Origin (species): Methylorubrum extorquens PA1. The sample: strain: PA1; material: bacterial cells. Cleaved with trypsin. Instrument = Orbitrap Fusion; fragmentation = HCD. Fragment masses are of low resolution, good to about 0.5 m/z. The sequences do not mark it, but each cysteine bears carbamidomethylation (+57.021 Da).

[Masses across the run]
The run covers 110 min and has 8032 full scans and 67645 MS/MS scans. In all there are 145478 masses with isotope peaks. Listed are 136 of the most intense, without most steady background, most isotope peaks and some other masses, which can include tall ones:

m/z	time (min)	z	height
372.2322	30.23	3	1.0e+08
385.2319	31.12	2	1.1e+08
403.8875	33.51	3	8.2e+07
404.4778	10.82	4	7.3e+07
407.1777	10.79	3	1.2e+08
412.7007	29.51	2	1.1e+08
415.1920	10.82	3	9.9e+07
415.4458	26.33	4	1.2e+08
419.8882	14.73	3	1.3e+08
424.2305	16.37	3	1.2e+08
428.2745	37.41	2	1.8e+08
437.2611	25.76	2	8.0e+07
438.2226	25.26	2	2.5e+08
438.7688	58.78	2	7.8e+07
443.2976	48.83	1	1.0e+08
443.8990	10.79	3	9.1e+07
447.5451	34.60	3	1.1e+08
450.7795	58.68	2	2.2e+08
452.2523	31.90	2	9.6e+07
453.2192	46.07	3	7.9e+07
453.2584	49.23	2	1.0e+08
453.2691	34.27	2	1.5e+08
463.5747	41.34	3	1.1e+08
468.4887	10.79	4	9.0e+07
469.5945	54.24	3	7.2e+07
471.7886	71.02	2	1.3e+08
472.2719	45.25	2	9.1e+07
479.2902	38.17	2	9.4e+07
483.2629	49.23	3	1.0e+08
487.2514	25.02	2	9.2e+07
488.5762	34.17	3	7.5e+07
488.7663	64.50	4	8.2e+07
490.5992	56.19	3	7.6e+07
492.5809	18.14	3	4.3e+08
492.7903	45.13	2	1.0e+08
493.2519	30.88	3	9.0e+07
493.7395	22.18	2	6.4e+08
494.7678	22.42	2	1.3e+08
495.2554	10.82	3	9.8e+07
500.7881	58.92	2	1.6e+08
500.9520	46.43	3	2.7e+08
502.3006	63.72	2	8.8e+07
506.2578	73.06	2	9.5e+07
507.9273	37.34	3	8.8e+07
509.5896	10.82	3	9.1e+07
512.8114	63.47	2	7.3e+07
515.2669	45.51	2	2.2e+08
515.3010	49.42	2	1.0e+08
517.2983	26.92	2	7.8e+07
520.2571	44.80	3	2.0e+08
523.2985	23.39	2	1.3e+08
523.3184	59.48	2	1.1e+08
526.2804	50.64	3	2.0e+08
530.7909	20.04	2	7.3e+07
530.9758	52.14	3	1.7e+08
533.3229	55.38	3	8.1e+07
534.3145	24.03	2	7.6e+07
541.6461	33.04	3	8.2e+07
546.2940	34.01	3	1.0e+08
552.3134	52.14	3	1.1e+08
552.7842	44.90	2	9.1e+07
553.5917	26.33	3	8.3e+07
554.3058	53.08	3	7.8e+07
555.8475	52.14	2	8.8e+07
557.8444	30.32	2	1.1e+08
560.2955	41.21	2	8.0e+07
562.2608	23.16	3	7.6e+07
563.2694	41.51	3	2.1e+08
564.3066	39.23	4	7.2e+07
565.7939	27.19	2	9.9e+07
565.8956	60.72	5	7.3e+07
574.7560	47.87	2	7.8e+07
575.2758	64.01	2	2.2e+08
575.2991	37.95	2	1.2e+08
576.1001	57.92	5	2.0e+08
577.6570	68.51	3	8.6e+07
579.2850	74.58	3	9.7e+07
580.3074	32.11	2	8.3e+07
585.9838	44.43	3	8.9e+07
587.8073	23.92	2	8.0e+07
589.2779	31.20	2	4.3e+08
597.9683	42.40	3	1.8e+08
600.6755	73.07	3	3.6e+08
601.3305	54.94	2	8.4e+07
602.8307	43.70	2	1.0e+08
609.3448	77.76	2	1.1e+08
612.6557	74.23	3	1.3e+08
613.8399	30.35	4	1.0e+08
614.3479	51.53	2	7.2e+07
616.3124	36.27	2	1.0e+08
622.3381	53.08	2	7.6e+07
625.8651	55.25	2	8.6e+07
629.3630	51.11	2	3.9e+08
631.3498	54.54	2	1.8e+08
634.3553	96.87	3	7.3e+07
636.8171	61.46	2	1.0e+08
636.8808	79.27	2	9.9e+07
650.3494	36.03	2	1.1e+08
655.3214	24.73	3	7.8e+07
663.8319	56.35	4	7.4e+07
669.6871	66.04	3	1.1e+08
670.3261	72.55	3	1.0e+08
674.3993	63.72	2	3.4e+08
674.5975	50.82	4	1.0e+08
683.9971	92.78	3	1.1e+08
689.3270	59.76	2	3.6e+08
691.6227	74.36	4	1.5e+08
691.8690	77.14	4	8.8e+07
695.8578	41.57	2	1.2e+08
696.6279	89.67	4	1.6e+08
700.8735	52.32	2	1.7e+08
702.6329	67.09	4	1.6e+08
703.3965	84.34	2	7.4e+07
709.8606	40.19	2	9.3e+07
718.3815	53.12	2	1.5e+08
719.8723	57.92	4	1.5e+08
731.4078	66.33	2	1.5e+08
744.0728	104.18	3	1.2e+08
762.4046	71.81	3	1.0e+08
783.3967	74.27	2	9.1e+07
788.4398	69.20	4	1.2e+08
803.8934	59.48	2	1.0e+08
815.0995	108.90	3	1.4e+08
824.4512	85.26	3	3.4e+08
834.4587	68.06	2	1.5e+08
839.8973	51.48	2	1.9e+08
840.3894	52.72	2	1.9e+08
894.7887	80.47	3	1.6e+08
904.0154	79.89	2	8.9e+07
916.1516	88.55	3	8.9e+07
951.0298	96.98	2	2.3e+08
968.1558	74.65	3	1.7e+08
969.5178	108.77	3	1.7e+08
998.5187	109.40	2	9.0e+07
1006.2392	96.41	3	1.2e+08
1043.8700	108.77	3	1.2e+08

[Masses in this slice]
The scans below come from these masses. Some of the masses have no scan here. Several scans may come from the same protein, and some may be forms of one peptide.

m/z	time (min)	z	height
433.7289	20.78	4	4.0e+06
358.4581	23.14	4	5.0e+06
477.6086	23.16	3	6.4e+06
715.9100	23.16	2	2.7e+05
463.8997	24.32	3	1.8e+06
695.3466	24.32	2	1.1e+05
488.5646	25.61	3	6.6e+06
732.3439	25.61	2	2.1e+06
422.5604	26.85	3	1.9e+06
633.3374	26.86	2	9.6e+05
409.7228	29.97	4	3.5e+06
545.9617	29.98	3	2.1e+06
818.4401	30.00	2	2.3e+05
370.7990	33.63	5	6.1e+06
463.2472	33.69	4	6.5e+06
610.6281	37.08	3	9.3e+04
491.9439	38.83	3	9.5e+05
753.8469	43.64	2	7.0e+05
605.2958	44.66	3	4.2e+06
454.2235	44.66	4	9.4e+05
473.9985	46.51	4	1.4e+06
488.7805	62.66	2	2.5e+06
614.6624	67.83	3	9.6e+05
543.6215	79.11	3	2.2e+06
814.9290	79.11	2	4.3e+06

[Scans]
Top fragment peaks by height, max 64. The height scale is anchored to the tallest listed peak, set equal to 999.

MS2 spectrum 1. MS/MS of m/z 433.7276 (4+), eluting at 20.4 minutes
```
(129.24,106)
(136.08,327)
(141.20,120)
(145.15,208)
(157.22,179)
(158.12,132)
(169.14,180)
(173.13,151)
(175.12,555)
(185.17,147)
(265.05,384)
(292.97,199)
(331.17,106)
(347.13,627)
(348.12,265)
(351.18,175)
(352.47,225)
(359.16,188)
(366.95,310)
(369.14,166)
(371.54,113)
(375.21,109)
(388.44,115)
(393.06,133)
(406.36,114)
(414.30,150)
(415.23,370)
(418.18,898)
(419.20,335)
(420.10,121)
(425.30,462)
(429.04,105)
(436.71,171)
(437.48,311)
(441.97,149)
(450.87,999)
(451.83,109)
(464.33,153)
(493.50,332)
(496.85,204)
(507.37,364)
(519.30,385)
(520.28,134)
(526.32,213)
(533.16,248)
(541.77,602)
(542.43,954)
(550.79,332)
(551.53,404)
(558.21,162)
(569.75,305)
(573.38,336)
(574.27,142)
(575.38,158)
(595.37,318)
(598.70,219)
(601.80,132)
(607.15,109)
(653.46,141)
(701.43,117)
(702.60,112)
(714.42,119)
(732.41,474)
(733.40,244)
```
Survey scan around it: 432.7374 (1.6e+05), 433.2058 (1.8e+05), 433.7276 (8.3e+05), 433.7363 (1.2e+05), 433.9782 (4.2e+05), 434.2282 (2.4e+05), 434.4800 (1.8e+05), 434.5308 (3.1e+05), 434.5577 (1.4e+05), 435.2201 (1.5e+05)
Best match: VSRHDHPAISLTAGDR
Estimated confidence: confident, 99%
Labelled peaks: 175.12 -> y1+, 347.13 -> y3+, 418.18 -> y4+, 519.30 -> y5+, 569.75 -> y11++, 595.37 -> b5+, 732.41 -> b6+, 366.95 -> b6++, 415.23 -> b7++, 450.87 -> b8++, 507.37 -> b9++, 550.79 -> b10++, 169.14 -> b2-H2O+, 419.20 -> y4+ isotope, 520.28 -> y5+ isotope, 733.40 -> b6+ isotope

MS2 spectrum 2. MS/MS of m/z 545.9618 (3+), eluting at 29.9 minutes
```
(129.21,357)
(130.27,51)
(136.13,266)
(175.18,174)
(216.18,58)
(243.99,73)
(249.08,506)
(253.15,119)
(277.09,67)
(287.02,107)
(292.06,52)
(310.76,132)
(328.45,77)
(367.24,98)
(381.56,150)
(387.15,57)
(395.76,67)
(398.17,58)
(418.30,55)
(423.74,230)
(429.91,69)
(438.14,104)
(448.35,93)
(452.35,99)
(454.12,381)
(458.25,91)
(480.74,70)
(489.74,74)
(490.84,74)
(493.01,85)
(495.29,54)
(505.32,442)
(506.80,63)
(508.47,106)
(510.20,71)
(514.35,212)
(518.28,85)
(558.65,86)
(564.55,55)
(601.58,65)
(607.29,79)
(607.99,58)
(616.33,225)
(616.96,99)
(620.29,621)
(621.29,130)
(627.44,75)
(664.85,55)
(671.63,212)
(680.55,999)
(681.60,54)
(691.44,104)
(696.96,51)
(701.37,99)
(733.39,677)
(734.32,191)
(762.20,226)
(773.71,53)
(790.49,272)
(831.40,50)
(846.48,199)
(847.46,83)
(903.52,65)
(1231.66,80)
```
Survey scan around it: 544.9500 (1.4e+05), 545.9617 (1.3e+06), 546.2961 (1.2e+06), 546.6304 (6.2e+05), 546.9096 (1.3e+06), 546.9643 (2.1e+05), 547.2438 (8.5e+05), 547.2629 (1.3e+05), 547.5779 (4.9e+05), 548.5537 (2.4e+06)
Best match: LYKDGNVLIDSKDR
Estimated confidence: confident, 99%
Labelled peaks: 175.18 -> y1+, 418.30 -> y3+, 505.32 -> y4+, 253.15 -> y4++, 620.29 -> y5+, 310.76 -> y5++, 733.39 -> y6+, 846.48 -> y7+, 423.74 -> y7++, 558.65 -> y10++, 1231.66 -> y11+, 616.33 -> y11++, 680.55 -> y12++, 454.12 -> y12+++, 762.20 -> y13++, 508.47 -> y13+++, 691.44 -> b6+, 790.49 -> b7+, 395.76 -> b7++, 903.52 -> b8+, 452.35 -> b8++, 671.63 -> y12-H2O++, 249.08 -> a2+, 367.24 -> y6++ or y10-H2O+++, 136.13 -> imm. Y, 621.29 -> y5+ isotope, 734.32 -> y6+ isotope, 847.46 -> y7+ isotope

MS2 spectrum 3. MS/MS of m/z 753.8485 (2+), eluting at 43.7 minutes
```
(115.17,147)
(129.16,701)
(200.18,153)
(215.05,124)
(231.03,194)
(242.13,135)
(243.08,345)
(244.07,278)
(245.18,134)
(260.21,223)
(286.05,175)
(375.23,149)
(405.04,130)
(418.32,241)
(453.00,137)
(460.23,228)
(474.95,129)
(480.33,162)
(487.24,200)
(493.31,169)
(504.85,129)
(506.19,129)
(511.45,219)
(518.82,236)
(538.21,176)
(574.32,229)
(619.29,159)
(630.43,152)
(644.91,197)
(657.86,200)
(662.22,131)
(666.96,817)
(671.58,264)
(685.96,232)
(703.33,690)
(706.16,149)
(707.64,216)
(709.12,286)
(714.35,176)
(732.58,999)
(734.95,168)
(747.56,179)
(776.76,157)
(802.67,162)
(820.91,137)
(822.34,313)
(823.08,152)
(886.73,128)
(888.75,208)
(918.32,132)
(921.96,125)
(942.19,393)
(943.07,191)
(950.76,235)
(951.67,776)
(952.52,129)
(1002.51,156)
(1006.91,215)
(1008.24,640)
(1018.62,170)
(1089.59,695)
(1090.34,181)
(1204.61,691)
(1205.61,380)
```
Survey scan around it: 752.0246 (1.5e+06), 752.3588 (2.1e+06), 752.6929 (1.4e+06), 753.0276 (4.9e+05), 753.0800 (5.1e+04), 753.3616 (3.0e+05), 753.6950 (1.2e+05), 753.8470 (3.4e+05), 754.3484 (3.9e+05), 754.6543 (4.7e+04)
Best match: [Carbamyl]-MKDSEAVENAVDR
Estimated confidence: likely, 75%
Alternative assignments: MK[Carbamyl]DSEAVENAVDR, unlikely, 10%
Same sequence; the site is what is uncertain.
Labelled peaks under the best match: 460.23 -> y4+, 574.32 -> y5+, 703.33 -> y6+, 1002.51 -> y9+, 1089.59 -> y10+, 1204.61 -> y11+, 418.32 -> b3+, 487.24 -> b4-H2O+, 666.96 -> y12++ or b12++, 1205.61 -> y11+ isotope

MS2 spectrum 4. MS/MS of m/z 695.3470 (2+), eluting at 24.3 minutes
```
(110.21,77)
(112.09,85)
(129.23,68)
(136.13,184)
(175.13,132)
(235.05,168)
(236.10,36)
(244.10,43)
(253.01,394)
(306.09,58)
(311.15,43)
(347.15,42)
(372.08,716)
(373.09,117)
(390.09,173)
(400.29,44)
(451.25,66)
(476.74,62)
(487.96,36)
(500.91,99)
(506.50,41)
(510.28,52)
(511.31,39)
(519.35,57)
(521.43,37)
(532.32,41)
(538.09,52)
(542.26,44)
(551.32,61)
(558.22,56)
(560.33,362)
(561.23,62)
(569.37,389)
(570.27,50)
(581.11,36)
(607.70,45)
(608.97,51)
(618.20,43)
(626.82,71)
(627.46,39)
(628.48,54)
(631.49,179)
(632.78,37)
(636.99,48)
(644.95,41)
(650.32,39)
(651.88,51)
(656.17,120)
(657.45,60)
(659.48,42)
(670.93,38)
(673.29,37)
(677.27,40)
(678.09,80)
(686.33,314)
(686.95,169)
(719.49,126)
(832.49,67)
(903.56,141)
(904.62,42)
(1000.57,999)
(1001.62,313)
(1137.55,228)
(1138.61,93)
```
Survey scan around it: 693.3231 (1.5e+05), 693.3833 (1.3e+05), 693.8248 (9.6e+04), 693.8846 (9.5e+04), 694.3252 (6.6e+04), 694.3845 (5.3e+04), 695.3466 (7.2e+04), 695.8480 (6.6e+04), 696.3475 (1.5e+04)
Against scan 1, the neutral mass is about 342.20 Da lighter. The peaks in common include that scan's y1+, y3+, y5+ and y11++. Shifted by that mass: scan 1's b5+ to 253.01 (b2+ here), b6+ to 390.09 (b3+ here).
Best match: HDHPAISLTAGDR
Estimated confidence: confident, 99%
Labelled peaks: 175.13 -> y1+, 347.15 -> y3+, 519.35 -> y5+, 719.49 -> y7+, 832.49 -> y8+, 903.56 -> y9+, 1000.57 -> y10+, 500.91 -> y10++, 1137.55 -> y11+, 569.37 -> y11++, 626.82 -> y12++, 253.01 -> b2+, 390.09 -> b3+, 558.22 -> b5+, 400.29 -> y4-H2O+, 560.33 -> y11-H2O++, 235.05 -> b2-H2O+, 372.08 -> b3-H2O+, 686.33 -> precursor-H2O++, 373.09 -> b3-H2O+ isotope, 904.62 -> y9+ isotope, 1001.62 -> y10+ isotope, 1138.61 -> y11+ isotope

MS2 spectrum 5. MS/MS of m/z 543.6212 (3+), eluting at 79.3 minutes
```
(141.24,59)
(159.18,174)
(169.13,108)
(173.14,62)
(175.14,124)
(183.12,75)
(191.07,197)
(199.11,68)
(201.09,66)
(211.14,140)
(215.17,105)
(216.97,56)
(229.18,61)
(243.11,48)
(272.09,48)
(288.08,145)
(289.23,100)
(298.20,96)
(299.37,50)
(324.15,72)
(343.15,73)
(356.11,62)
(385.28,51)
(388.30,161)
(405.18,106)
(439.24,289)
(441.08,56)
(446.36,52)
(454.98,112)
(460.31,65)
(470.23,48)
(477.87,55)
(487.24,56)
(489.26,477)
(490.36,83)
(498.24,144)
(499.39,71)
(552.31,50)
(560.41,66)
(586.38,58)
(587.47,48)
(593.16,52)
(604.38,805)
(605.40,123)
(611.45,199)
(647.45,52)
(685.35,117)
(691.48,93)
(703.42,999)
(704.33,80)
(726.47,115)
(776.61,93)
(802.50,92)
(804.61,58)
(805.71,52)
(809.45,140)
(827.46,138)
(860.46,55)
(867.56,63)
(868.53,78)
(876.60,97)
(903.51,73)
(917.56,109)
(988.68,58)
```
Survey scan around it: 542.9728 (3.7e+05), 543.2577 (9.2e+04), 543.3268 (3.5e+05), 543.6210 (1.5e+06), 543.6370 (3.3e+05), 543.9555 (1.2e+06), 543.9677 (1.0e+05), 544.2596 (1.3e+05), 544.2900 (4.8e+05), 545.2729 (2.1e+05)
Best match: TGEPLLDTVVDTVNR
Estimated confidence: confident, 99%
Labelled peaks: 175.14 -> y1+, 289.23 -> y2+, 388.30 -> y3+, 489.26 -> y4+, 604.38 -> y5+, 703.42 -> y6+, 802.50 -> y7+, 903.51 -> y8+, 159.18 -> b2+, 288.08 -> b3+, 385.28 -> b4+, 498.24 -> b5+, 611.45 -> b6+, 726.47 -> b7+, 827.46 -> b8+, 586.38 -> y5-H2O+, 685.35 -> y6-H2O+, 809.45 -> b8-H2O+, 405.18 -> b8-H2O++, 454.98 -> b9-H2O++, 490.36 -> y4+ isotope, 605.40 -> y5+ isotope, 704.33 -> y6+ isotope

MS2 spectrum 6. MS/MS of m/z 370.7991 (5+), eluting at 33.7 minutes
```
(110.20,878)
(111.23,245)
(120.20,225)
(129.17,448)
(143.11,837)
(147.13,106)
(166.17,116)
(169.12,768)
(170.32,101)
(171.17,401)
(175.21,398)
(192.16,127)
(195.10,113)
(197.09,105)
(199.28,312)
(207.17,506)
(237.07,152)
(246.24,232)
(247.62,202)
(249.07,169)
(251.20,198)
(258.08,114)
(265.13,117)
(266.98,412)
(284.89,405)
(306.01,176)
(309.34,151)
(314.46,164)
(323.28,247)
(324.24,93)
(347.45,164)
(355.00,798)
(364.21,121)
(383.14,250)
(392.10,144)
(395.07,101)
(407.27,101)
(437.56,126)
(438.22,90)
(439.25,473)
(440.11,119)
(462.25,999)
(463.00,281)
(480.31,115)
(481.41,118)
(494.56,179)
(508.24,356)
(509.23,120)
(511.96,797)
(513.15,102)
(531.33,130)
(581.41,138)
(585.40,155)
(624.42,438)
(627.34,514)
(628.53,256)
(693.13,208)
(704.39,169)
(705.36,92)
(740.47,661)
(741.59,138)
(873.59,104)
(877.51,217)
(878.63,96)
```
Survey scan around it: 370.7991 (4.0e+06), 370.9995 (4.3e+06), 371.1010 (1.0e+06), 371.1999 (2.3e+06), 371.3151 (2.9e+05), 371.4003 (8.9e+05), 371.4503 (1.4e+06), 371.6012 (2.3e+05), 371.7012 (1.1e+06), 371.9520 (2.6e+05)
Best match: AVVPVHGEALHLDEHAR
Estimated confidence: confident, 99%
Labelled peaks: 175.21 -> y1+, 246.24 -> y2+, 383.14 -> y3+, 192.16 -> y3++, 627.34 -> y5+, 740.47 -> y6+, 877.51 -> y7+, 439.25 -> y7++, 531.33 -> y9++, 624.42 -> y11++, 693.13 -> y12++, 462.25 -> y12+++, 171.17 -> b2+, 585.40 -> b6-H2O+, 143.11 -> a2+, 110.20 -> imm. H, 628.53 -> y5+ isotope, 741.59 -> y6+ isotope, 878.63 -> y7+ isotope

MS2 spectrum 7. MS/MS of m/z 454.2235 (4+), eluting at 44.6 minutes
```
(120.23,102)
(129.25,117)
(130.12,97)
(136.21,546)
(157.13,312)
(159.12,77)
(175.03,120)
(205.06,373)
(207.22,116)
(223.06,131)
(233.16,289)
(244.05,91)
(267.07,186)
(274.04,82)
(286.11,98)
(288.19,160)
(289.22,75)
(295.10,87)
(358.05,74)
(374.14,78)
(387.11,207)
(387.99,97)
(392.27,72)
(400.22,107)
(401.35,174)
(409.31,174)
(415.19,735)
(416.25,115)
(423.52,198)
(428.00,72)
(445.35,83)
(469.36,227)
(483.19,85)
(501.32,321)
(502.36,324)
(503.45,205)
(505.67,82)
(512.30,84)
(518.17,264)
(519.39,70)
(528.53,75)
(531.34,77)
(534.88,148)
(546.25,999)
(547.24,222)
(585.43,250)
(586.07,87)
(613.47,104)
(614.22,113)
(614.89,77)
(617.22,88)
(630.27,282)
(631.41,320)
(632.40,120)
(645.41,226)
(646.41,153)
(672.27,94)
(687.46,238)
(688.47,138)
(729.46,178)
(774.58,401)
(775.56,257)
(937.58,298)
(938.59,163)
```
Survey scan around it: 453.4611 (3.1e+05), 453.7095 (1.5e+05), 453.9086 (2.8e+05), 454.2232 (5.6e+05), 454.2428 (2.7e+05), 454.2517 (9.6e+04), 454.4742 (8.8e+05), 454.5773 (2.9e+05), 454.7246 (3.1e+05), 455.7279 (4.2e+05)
Best match: REEMVTMYSWTRPK
Estimated confidence: confident, 99%
Labelled peaks: 400.22 -> y3+, 501.32 -> y4+, 687.46 -> y5+, 774.58 -> y6+, 937.58 -> y7+, 469.36 -> y7++, 534.88 -> y8++, 585.43 -> y9++, 286.11 -> b2+, 415.19 -> b3+, 546.25 -> b4+, 645.41 -> b5+, 129.25 -> a1+ or y1-H2O+, 136.21 -> imm. Y, 159.12 -> imm. W, 416.25 -> b3+ isotope, 547.24 -> b4+ isotope, 688.47 -> y5+ isotope, 775.56 -> y6+ isotope, 938.59 -> y7+ isotope

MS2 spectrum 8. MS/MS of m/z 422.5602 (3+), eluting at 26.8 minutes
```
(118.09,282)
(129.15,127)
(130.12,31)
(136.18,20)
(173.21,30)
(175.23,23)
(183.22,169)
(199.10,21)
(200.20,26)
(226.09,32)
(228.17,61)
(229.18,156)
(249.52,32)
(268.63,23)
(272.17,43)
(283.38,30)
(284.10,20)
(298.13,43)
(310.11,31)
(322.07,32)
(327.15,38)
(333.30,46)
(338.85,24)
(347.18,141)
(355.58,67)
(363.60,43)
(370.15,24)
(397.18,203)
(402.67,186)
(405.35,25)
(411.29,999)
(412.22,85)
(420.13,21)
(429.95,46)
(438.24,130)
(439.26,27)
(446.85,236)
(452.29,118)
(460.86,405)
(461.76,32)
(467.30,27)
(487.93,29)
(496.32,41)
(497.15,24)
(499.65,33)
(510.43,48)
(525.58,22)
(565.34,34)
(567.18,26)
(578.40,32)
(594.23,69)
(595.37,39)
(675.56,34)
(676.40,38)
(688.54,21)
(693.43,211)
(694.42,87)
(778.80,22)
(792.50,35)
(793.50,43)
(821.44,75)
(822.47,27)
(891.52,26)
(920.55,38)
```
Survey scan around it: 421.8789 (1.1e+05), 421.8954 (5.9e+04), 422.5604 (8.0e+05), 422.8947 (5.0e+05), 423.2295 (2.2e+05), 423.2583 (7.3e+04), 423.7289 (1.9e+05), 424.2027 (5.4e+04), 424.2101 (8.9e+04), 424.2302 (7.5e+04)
Best match: KPACHVQVVEV
Estimated confidence: confident, 99%
Labelled peaks: 118.09 -> y1+, 405.35 -> y7++, 226.09 -> b2+, 594.23 -> b5+, 693.43 -> b6+, 347.18 -> b6++, 821.44 -> b7+, 411.29 -> b7++, 920.55 -> b8+, 460.86 -> b8++, 510.43 -> b9++, 229.18 -> b4++ or y2-H2O+, 402.67 -> b7-NH3++ or b7-H2O++, 694.42 -> b6+ isotope, 822.47 -> b7+ isotope

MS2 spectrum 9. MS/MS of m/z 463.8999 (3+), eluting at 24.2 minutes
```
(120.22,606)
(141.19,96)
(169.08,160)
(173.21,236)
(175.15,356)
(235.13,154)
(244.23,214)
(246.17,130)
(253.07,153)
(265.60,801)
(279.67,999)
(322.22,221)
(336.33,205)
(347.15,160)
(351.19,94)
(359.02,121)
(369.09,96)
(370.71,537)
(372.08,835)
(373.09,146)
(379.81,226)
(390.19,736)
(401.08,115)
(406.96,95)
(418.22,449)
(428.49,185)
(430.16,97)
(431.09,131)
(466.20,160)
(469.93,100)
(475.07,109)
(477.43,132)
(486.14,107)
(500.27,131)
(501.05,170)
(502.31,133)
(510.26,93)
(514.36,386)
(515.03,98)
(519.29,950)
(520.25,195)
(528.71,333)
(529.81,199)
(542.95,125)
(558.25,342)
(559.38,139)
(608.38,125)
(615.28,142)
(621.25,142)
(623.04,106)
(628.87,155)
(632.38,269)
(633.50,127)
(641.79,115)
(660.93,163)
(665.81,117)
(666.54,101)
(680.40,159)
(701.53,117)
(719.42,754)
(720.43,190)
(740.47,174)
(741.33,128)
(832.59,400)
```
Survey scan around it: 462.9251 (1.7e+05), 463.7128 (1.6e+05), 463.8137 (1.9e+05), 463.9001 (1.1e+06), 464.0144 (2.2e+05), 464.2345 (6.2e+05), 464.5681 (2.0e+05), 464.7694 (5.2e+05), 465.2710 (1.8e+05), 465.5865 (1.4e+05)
Same neutral mass as scan 4, in a different charge state and at about the same time. The peaks in common include scan 4's b3+, b5+, y1+, y3+, y5+, y7+, y8+ and y10++.
Best match: HDHPAISLTAGDR
Estimated confidence: confident, 99%
Labelled peaks: 175.15 -> y1+, 347.15 -> y3+, 418.22 -> y4+, 519.29 -> y5+, 632.38 -> y6+, 719.42 -> y7+, 832.59 -> y8+, 501.05 -> y10++, 253.07 -> b2+, 390.19 -> b3+, 244.23 -> b4++, 558.25 -> b5+, 279.67 -> b5++, 336.33 -> b6++, 379.81 -> b7++, 608.38 -> b12++, 235.13 -> b2-H2O+, 370.71 -> b7-H2O++, 520.25 -> y5+ isotope, 559.38 -> b5+ isotope, 633.50 -> y6+ isotope, 720.43 -> y7+ isotope

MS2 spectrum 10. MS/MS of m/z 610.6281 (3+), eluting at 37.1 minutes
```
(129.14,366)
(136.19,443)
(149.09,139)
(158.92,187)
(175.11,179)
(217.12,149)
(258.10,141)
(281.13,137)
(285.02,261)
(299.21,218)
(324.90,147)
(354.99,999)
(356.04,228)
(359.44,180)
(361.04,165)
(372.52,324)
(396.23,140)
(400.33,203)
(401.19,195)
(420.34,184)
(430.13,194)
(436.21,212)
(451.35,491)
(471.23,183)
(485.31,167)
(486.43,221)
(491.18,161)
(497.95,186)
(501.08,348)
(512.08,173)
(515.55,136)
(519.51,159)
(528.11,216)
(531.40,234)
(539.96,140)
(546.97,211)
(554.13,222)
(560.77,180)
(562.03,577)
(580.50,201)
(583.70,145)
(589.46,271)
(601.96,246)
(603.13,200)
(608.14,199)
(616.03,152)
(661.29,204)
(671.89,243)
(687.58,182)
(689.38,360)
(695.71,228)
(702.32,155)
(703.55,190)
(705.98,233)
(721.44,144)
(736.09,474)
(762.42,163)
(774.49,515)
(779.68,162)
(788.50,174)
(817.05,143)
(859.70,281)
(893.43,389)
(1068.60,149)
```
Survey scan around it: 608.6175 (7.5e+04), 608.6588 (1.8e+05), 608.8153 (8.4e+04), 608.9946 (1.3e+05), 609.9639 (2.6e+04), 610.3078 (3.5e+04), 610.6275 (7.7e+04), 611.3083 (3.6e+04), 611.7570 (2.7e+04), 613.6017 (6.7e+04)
Compared with scan 7, the neutral mass is about 16.00 Da heavier. The peaks in common include scan 7's y3+, y4+ and y6+. Moved by the same mass: that scan's b5+ to 661.29.
Best match: REEM[Oxidation]VTMYSWTRPK
Estimated confidence: confident, 99%
Labelled peaks: 400.33 -> y3+, 501.08 -> y4+, 774.49 -> y6+, 1068.60 -> y8+, 661.29 -> b5+, 762.42 -> b6+, 893.43 -> b7+, 129.14 -> a1+, 258.10 -> a2+, 562.03 -> b4+ or b13+++, 136.19 -> imm. Y, 158.92 -> imm. W

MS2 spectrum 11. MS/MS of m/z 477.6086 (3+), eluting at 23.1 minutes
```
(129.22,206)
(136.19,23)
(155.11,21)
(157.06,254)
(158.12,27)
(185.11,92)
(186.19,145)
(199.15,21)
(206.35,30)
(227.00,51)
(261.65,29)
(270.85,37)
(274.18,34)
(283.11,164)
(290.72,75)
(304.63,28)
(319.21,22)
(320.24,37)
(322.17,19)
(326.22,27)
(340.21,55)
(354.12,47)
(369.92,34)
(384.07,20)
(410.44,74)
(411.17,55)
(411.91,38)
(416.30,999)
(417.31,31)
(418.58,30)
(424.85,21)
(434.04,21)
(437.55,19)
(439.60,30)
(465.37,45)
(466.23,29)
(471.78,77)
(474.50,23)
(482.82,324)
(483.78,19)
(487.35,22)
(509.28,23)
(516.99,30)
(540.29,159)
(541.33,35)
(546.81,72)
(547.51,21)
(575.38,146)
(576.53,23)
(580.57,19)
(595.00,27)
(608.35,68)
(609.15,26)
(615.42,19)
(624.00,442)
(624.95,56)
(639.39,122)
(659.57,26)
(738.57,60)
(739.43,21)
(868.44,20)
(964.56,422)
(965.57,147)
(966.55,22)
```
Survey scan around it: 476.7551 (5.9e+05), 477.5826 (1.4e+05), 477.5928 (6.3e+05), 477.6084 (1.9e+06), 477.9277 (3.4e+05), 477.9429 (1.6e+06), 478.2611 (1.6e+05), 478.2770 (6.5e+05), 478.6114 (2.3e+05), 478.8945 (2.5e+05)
Best match: LAPGKPEVVEHVR
Estimated confidence: confident, 99%
Labelled peaks: 274.18 -> y2+, 411.17 -> y3+, 540.29 -> y4+, 639.39 -> y5+, 320.24 -> y5++, 738.57 -> y6+, 369.92 -> y6++, 964.56 -> y8+, 482.82 -> y8++, 546.81 -> y9++, 575.38 -> y10++, 624.00 -> y11++, 416.30 -> y11+++, 659.57 -> y12++, 185.11 -> b2+, 283.11 -> b6++, 157.06 -> a2+ or y1-H2O+, 541.33 -> y4+ isotope, 739.43 -> y6+ isotope, 965.57 -> y8+ isotope

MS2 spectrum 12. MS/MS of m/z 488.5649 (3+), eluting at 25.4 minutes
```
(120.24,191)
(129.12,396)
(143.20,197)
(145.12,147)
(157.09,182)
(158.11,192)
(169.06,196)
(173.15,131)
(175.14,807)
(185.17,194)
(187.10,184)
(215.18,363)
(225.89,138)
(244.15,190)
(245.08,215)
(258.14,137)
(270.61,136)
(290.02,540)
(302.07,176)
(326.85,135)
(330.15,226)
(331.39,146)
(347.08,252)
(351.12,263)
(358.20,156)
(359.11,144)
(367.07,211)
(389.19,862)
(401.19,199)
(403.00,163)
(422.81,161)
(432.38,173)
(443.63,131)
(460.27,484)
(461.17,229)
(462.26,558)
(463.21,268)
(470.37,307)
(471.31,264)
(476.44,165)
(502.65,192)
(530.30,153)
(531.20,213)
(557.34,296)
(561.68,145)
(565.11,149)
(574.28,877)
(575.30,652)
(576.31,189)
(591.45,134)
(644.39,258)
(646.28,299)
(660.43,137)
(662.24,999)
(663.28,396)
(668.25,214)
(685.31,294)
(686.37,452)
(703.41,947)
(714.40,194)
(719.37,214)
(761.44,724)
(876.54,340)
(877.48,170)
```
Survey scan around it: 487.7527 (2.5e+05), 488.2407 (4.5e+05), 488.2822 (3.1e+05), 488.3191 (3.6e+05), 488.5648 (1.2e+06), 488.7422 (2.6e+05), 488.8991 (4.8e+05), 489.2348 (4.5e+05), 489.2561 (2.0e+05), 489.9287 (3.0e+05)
Best match: MKDSEAVENAVDR
Estimated confidence: confident, 98%
Labelled peaks: 175.14 -> y1+, 290.02 -> y2+, 389.19 -> y3+, 460.27 -> y4+, 574.28 -> y5+, 703.41 -> y6+, 462.26 -> b4+, 662.24 -> b6+, 761.44 -> b7+, 502.65 -> b9++, 157.09 -> y1-H2O+, 158.11 -> y1-NH3+, 358.20 -> b3-NH3+, 663.28 -> b6+ isotope

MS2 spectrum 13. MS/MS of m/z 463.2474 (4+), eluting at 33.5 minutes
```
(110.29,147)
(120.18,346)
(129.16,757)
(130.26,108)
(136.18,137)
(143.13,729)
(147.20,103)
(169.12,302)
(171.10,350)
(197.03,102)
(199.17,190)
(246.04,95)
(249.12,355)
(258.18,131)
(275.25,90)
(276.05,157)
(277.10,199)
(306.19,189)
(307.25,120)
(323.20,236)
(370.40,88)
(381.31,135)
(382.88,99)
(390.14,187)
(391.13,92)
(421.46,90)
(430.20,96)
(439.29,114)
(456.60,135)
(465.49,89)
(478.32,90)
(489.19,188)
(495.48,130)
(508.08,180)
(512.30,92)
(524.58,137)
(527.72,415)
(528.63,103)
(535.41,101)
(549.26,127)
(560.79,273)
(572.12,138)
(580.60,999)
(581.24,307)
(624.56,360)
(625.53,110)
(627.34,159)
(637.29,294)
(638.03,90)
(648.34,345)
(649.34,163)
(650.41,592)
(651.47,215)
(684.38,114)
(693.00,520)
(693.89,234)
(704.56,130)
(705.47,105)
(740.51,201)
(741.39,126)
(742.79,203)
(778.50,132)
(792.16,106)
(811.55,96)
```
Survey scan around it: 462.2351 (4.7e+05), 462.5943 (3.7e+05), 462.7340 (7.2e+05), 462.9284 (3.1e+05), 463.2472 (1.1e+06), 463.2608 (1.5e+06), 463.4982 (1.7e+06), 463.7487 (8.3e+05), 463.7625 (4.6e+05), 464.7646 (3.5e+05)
The same neutral mass as scan 6, in a different charge state and at about the same time. Recurring here: that scan's b2+, y2+, y5+, y6+, y11++ and y12++.
Best match: AVVPVHGEALHLDEHAR
Estimated confidence: confident, 99%
Labelled peaks: 246.04 -> y2+, 512.30 -> y4+, 627.34 -> y5+, 740.51 -> y6+, 624.56 -> y11++, 693.00 -> y12++, 527.72 -> y14+++, 171.10 -> b2+, 143.13 -> a2+, 741.39 -> y6+ isotope

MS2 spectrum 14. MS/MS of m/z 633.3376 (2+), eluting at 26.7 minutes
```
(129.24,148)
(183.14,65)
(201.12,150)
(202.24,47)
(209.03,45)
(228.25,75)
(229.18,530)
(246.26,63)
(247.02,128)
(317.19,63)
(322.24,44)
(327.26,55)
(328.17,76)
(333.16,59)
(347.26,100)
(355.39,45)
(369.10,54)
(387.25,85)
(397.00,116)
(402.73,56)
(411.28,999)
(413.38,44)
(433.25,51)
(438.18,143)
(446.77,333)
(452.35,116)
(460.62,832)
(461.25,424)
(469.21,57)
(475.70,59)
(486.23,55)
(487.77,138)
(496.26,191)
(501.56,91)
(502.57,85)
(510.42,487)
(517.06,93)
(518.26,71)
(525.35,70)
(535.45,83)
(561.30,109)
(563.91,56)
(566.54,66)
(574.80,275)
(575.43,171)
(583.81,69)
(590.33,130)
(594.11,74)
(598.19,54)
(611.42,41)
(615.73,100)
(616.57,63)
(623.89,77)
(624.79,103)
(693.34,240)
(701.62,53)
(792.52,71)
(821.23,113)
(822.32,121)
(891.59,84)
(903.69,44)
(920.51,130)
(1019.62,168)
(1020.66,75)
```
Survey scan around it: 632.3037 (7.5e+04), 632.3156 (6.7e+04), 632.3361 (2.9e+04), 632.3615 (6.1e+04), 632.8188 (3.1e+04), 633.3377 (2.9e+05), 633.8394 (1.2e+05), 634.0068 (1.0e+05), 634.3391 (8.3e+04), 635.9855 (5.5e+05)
Same neutral mass as scan 8, in a different charge state and at about the same time. The peaks in common include that scan's b5+, b6+, b6++, b7+, b7++, b8+, b8++ and b9++.
Best match: KPACHVQVVEV
Estimated confidence: confident, 98%
Labelled peaks: 247.02 -> y2+, 594.11 -> b5+, 693.34 -> b6+, 347.26 -> b6++, 821.23 -> b7+, 411.28 -> b7++, 920.51 -> b8+, 460.62 -> b8++, 1019.62 -> b9+, 510.42 -> b9++, 574.80 -> b10++, 328.17 -> y3-H2O+, 792.52 -> y7-NH3+, 209.03 -> b2-NH3+, 1020.66 -> b9+ isotope

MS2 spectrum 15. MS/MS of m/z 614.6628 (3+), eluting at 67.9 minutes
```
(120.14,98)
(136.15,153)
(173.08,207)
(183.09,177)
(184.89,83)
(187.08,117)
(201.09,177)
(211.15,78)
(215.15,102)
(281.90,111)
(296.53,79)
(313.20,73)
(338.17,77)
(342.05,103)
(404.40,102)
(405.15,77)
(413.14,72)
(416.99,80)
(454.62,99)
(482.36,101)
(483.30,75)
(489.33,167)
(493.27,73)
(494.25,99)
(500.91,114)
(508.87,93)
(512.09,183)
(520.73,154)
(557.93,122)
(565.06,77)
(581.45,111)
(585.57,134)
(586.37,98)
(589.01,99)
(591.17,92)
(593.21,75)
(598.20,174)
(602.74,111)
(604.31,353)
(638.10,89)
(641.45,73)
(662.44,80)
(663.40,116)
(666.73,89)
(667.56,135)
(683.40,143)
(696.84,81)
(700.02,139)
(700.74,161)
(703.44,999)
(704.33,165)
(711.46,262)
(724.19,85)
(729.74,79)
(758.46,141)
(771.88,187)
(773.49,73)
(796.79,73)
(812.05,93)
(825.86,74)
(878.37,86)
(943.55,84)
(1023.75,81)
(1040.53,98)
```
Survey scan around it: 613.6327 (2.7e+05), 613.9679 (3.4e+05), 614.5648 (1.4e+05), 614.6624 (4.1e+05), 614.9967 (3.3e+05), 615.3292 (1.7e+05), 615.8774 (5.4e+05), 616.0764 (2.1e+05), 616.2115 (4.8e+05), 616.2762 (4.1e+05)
Compared with scan 5, the neutral mass is about 213.12 Da heavier. Shared peaks include that scan's y4+, y5+ and y6+. Shifted by that mass: that scan's b4+ to 598.20 (b6+ here), b5+ to 711.46 (b7+ here), b8+ to 1040.53 (b10+ here).
Best match: GRTGEPLLDTVVDTVNR
Estimated confidence: confident, 99%
Labelled peaks: 489.33 -> y4+, 604.31 -> y5+, 703.44 -> y6+, 598.20 -> b6+, 711.46 -> b7+, 413.14 -> b8++, 1040.53 -> b10+, 520.73 -> b10++, 662.44 -> y12-H2O++, 683.40 -> a7+, 704.33 -> y6+ isotope

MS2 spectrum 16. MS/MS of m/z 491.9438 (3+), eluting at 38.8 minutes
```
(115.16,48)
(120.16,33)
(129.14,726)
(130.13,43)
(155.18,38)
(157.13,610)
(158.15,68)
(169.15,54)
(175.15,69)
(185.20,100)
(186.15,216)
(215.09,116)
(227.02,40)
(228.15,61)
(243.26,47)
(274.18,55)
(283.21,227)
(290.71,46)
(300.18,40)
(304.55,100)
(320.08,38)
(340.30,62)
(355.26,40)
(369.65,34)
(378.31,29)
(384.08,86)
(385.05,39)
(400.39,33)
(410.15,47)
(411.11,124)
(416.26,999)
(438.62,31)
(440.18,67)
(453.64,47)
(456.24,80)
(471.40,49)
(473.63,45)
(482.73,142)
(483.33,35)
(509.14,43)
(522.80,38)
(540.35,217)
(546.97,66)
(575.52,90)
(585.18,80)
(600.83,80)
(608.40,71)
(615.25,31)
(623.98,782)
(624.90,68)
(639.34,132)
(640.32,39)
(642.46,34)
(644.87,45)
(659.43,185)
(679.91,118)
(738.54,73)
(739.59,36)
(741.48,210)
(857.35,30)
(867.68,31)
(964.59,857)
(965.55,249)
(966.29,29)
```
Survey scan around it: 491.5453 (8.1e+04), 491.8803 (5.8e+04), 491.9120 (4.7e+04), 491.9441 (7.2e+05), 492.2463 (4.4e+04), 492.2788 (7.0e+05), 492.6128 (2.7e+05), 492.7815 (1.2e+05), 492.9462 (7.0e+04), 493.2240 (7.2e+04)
Relative to scan 11, the neutral mass is about 43.01 Da heavier. Shared peaks include that scan's y6+, y8+, y8++, y9++, y10++, y11++, y11+++ and y12++. Shifted by that mass, divided by the ion's charge: scan 11's b2+ to 228.15, b6++ to 304.55.
Best match: [Carbamyl]-LAPGKPEVVEHVR
Estimated confidence: probable, 90%
Labelled peaks: 175.15 -> y1+, 274.18 -> y2+, 540.35 -> y4+, 639.34 -> y5+, 738.54 -> y6+, 964.59 -> y8+, 482.73 -> y8++, 546.97 -> y9++, 575.52 -> y10++, 384.08 -> y10+++, 623.98 -> y11++, 416.26 -> y11+++, 659.43 -> y12++, 157.13 -> b1+, 228.15 -> b2+, 304.55 -> b6++, 600.83 -> b11++, 129.14 -> a1+, 640.32 -> y5+ isotope, 739.59 -> y6+ isotope, 965.55 -> y8+ isotope

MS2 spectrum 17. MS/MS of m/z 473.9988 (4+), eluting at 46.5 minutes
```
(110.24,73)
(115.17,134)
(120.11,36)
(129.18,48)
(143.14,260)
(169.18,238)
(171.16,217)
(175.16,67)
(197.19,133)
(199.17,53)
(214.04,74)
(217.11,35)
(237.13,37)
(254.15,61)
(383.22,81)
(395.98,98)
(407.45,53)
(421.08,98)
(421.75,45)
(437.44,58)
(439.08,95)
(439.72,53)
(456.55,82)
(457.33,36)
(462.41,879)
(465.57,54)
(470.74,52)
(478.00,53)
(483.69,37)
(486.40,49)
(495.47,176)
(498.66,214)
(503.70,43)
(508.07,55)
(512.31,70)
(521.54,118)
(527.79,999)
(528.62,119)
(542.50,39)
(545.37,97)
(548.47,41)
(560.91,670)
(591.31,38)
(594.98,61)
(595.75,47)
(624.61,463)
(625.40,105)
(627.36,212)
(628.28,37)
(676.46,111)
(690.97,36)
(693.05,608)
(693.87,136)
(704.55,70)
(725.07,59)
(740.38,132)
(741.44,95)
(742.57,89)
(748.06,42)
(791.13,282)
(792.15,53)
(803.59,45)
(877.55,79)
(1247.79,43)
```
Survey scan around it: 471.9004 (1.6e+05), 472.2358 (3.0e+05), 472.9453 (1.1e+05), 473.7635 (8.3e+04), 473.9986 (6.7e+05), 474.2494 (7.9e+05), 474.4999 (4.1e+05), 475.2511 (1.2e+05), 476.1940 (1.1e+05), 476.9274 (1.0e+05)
Relative to scan 13, this peptide measures about 43.01 Da heavier. The peaks in common include scan 13's y4+, y5+, y6+, y11++, y12++ and y14+++. Shifted by that mass: scan 13's b2+ to 214.04.
Best match: [Carbamyl]-AVVPVHGEALHLDEHAR
Estimated confidence: likely, 80%
Labelled peaks: 175.16 -> y1+, 383.22 -> y3+, 512.31 -> y4+, 627.36 -> y5+, 740.38 -> y6+, 877.55 -> y7+, 1247.79 -> y11+, 624.61 -> y11++, 693.05 -> y12++, 462.41 -> y12+++, 791.13 -> y14++, 527.79 -> y14+++, 560.91 -> y15+++, 115.17 -> b1+, 214.04 -> b2+, 110.24 -> imm. H, 628.28 -> y5+ isotope

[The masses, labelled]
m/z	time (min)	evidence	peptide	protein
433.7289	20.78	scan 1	VSRHDHPAISLTAGDR	Putative hydrolase, metallo-beta-lactamase superfamily (A0A1P8QJK5)
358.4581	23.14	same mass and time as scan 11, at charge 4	LAPGKPEVVEHVR	Putative hydrolase, metallo-beta-lactamase superfamily (A0A1P8QJK5)
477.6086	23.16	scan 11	LAPGKPEVVEHVR	Putative hydrolase, metallo-beta-lactamase superfamily (A0A1P8QJK5)
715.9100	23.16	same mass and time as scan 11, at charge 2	LAPGKPEVVEHVR	Putative hydrolase, metallo-beta-lactamase superfamily (A0A1P8QJK5)
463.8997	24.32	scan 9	HDHPAISLTAGDR	Putative hydrolase, metallo-beta-lactamase superfamily (A0A1P8QJK5)
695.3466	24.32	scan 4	HDHPAISLTAGDR	Putative hydrolase, metallo-beta-lactamase superfamily (A0A1P8QJK5)
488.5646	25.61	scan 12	MKDSEAVENAVDR	Putative hydrolase, metallo-beta-lactamase superfamily (A0A1P8QJK5)
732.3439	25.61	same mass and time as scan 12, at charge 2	MKDSEAVENAVDR	Putative hydrolase, metallo-beta-lactamase superfamily (A0A1P8QJK5)
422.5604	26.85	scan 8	KPACHVQVVEV	Putative hydrolase, metallo-beta-lactamase superfamily (A0A1P8QJK5)
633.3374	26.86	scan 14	KPACHVQVVEV	Putative hydrolase, metallo-beta-lactamase superfamily (A0A1P8QJK5)
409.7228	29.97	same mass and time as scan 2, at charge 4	LYKDGNVLIDSKDR	Putative hydrolase, metallo-beta-lactamase superfamily (A0A1P8QJK5)
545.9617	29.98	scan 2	LYKDGNVLIDSKDR	Putative hydrolase, metallo-beta-lactamase superfamily (A0A1P8QJK5)
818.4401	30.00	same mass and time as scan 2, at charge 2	LYKDGNVLIDSKDR	Putative hydrolase, metallo-beta-lactamase superfamily (A0A1P8QJK5)
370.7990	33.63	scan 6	AVVPVHGEALHLDEHAR	Putative hydrolase, metallo-beta-lactamase superfamily (A0A1P8QJK5)
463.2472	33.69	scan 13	AVVPVHGEALHLDEHAR	Putative hydrolase, metallo-beta-lactamase superfamily (A0A1P8QJK5)
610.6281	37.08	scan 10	REEM[Oxidation]VTMYSWTRPK	Putative hydrolase, metallo-beta-lactamase superfamily (A0A1P8QJK5)
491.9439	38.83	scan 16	[Carbamyl]-LAPGKPEVVEHVR	Putative hydrolase, metallo-beta-lactamase superfamily (A0A1P8QJK5)
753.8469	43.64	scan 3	[Carbamyl]-MKDSEAVENAVDR (site uncertain)	Putative hydrolase, metallo-beta-lactamase superfamily (A0A1P8QJK5)
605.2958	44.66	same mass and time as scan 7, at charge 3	REEMVTMYSWTRPK	Putative hydrolase, metallo-beta-lactamase superfamily (A0A1P8QJK5)
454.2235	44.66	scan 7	REEMVTMYSWTRPK	Putative hydrolase, metallo-beta-lactamase superfamily (A0A1P8QJK5)
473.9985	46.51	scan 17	[Carbamyl]-AVVPVHGEALHLDEHAR (uncertain)	Putative hydrolase, metallo-beta-lactamase superfamily (A0A1P8QJK5), if the peptide is right
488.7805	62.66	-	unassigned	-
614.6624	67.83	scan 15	GRTGEPLLDTVVDTVNR	Putative hydrolase, metallo-beta-lactamase superfamily (A0A1P8QJK5)
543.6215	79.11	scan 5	TGEPLLDTVVDTVNR	Putative hydrolase, metallo-beta-lactamase superfamily (A0A1P8QJK5)
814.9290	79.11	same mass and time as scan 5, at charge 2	TGEPLLDTVVDTVNR	Putative hydrolase, metallo-beta-lactamase superfamily (A0A1P8QJK5)

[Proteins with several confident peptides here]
- Scans 1, 2, 3, 4, 5, 6, 7, 8, 9, 10, 11, 12, 13, 14, 15 and 16: 10 peptides of Putative hydrolase, metallo-beta-lactamase superfamily (KEC54_06100, A0A1P8QJK5, Methylorubrum extorquens). These scans cover residues 315-330, 375-405, 426-438, 442-455, 496-512, 522-534 and 547-557 of its 557 residues. Scan 17 may belong here too.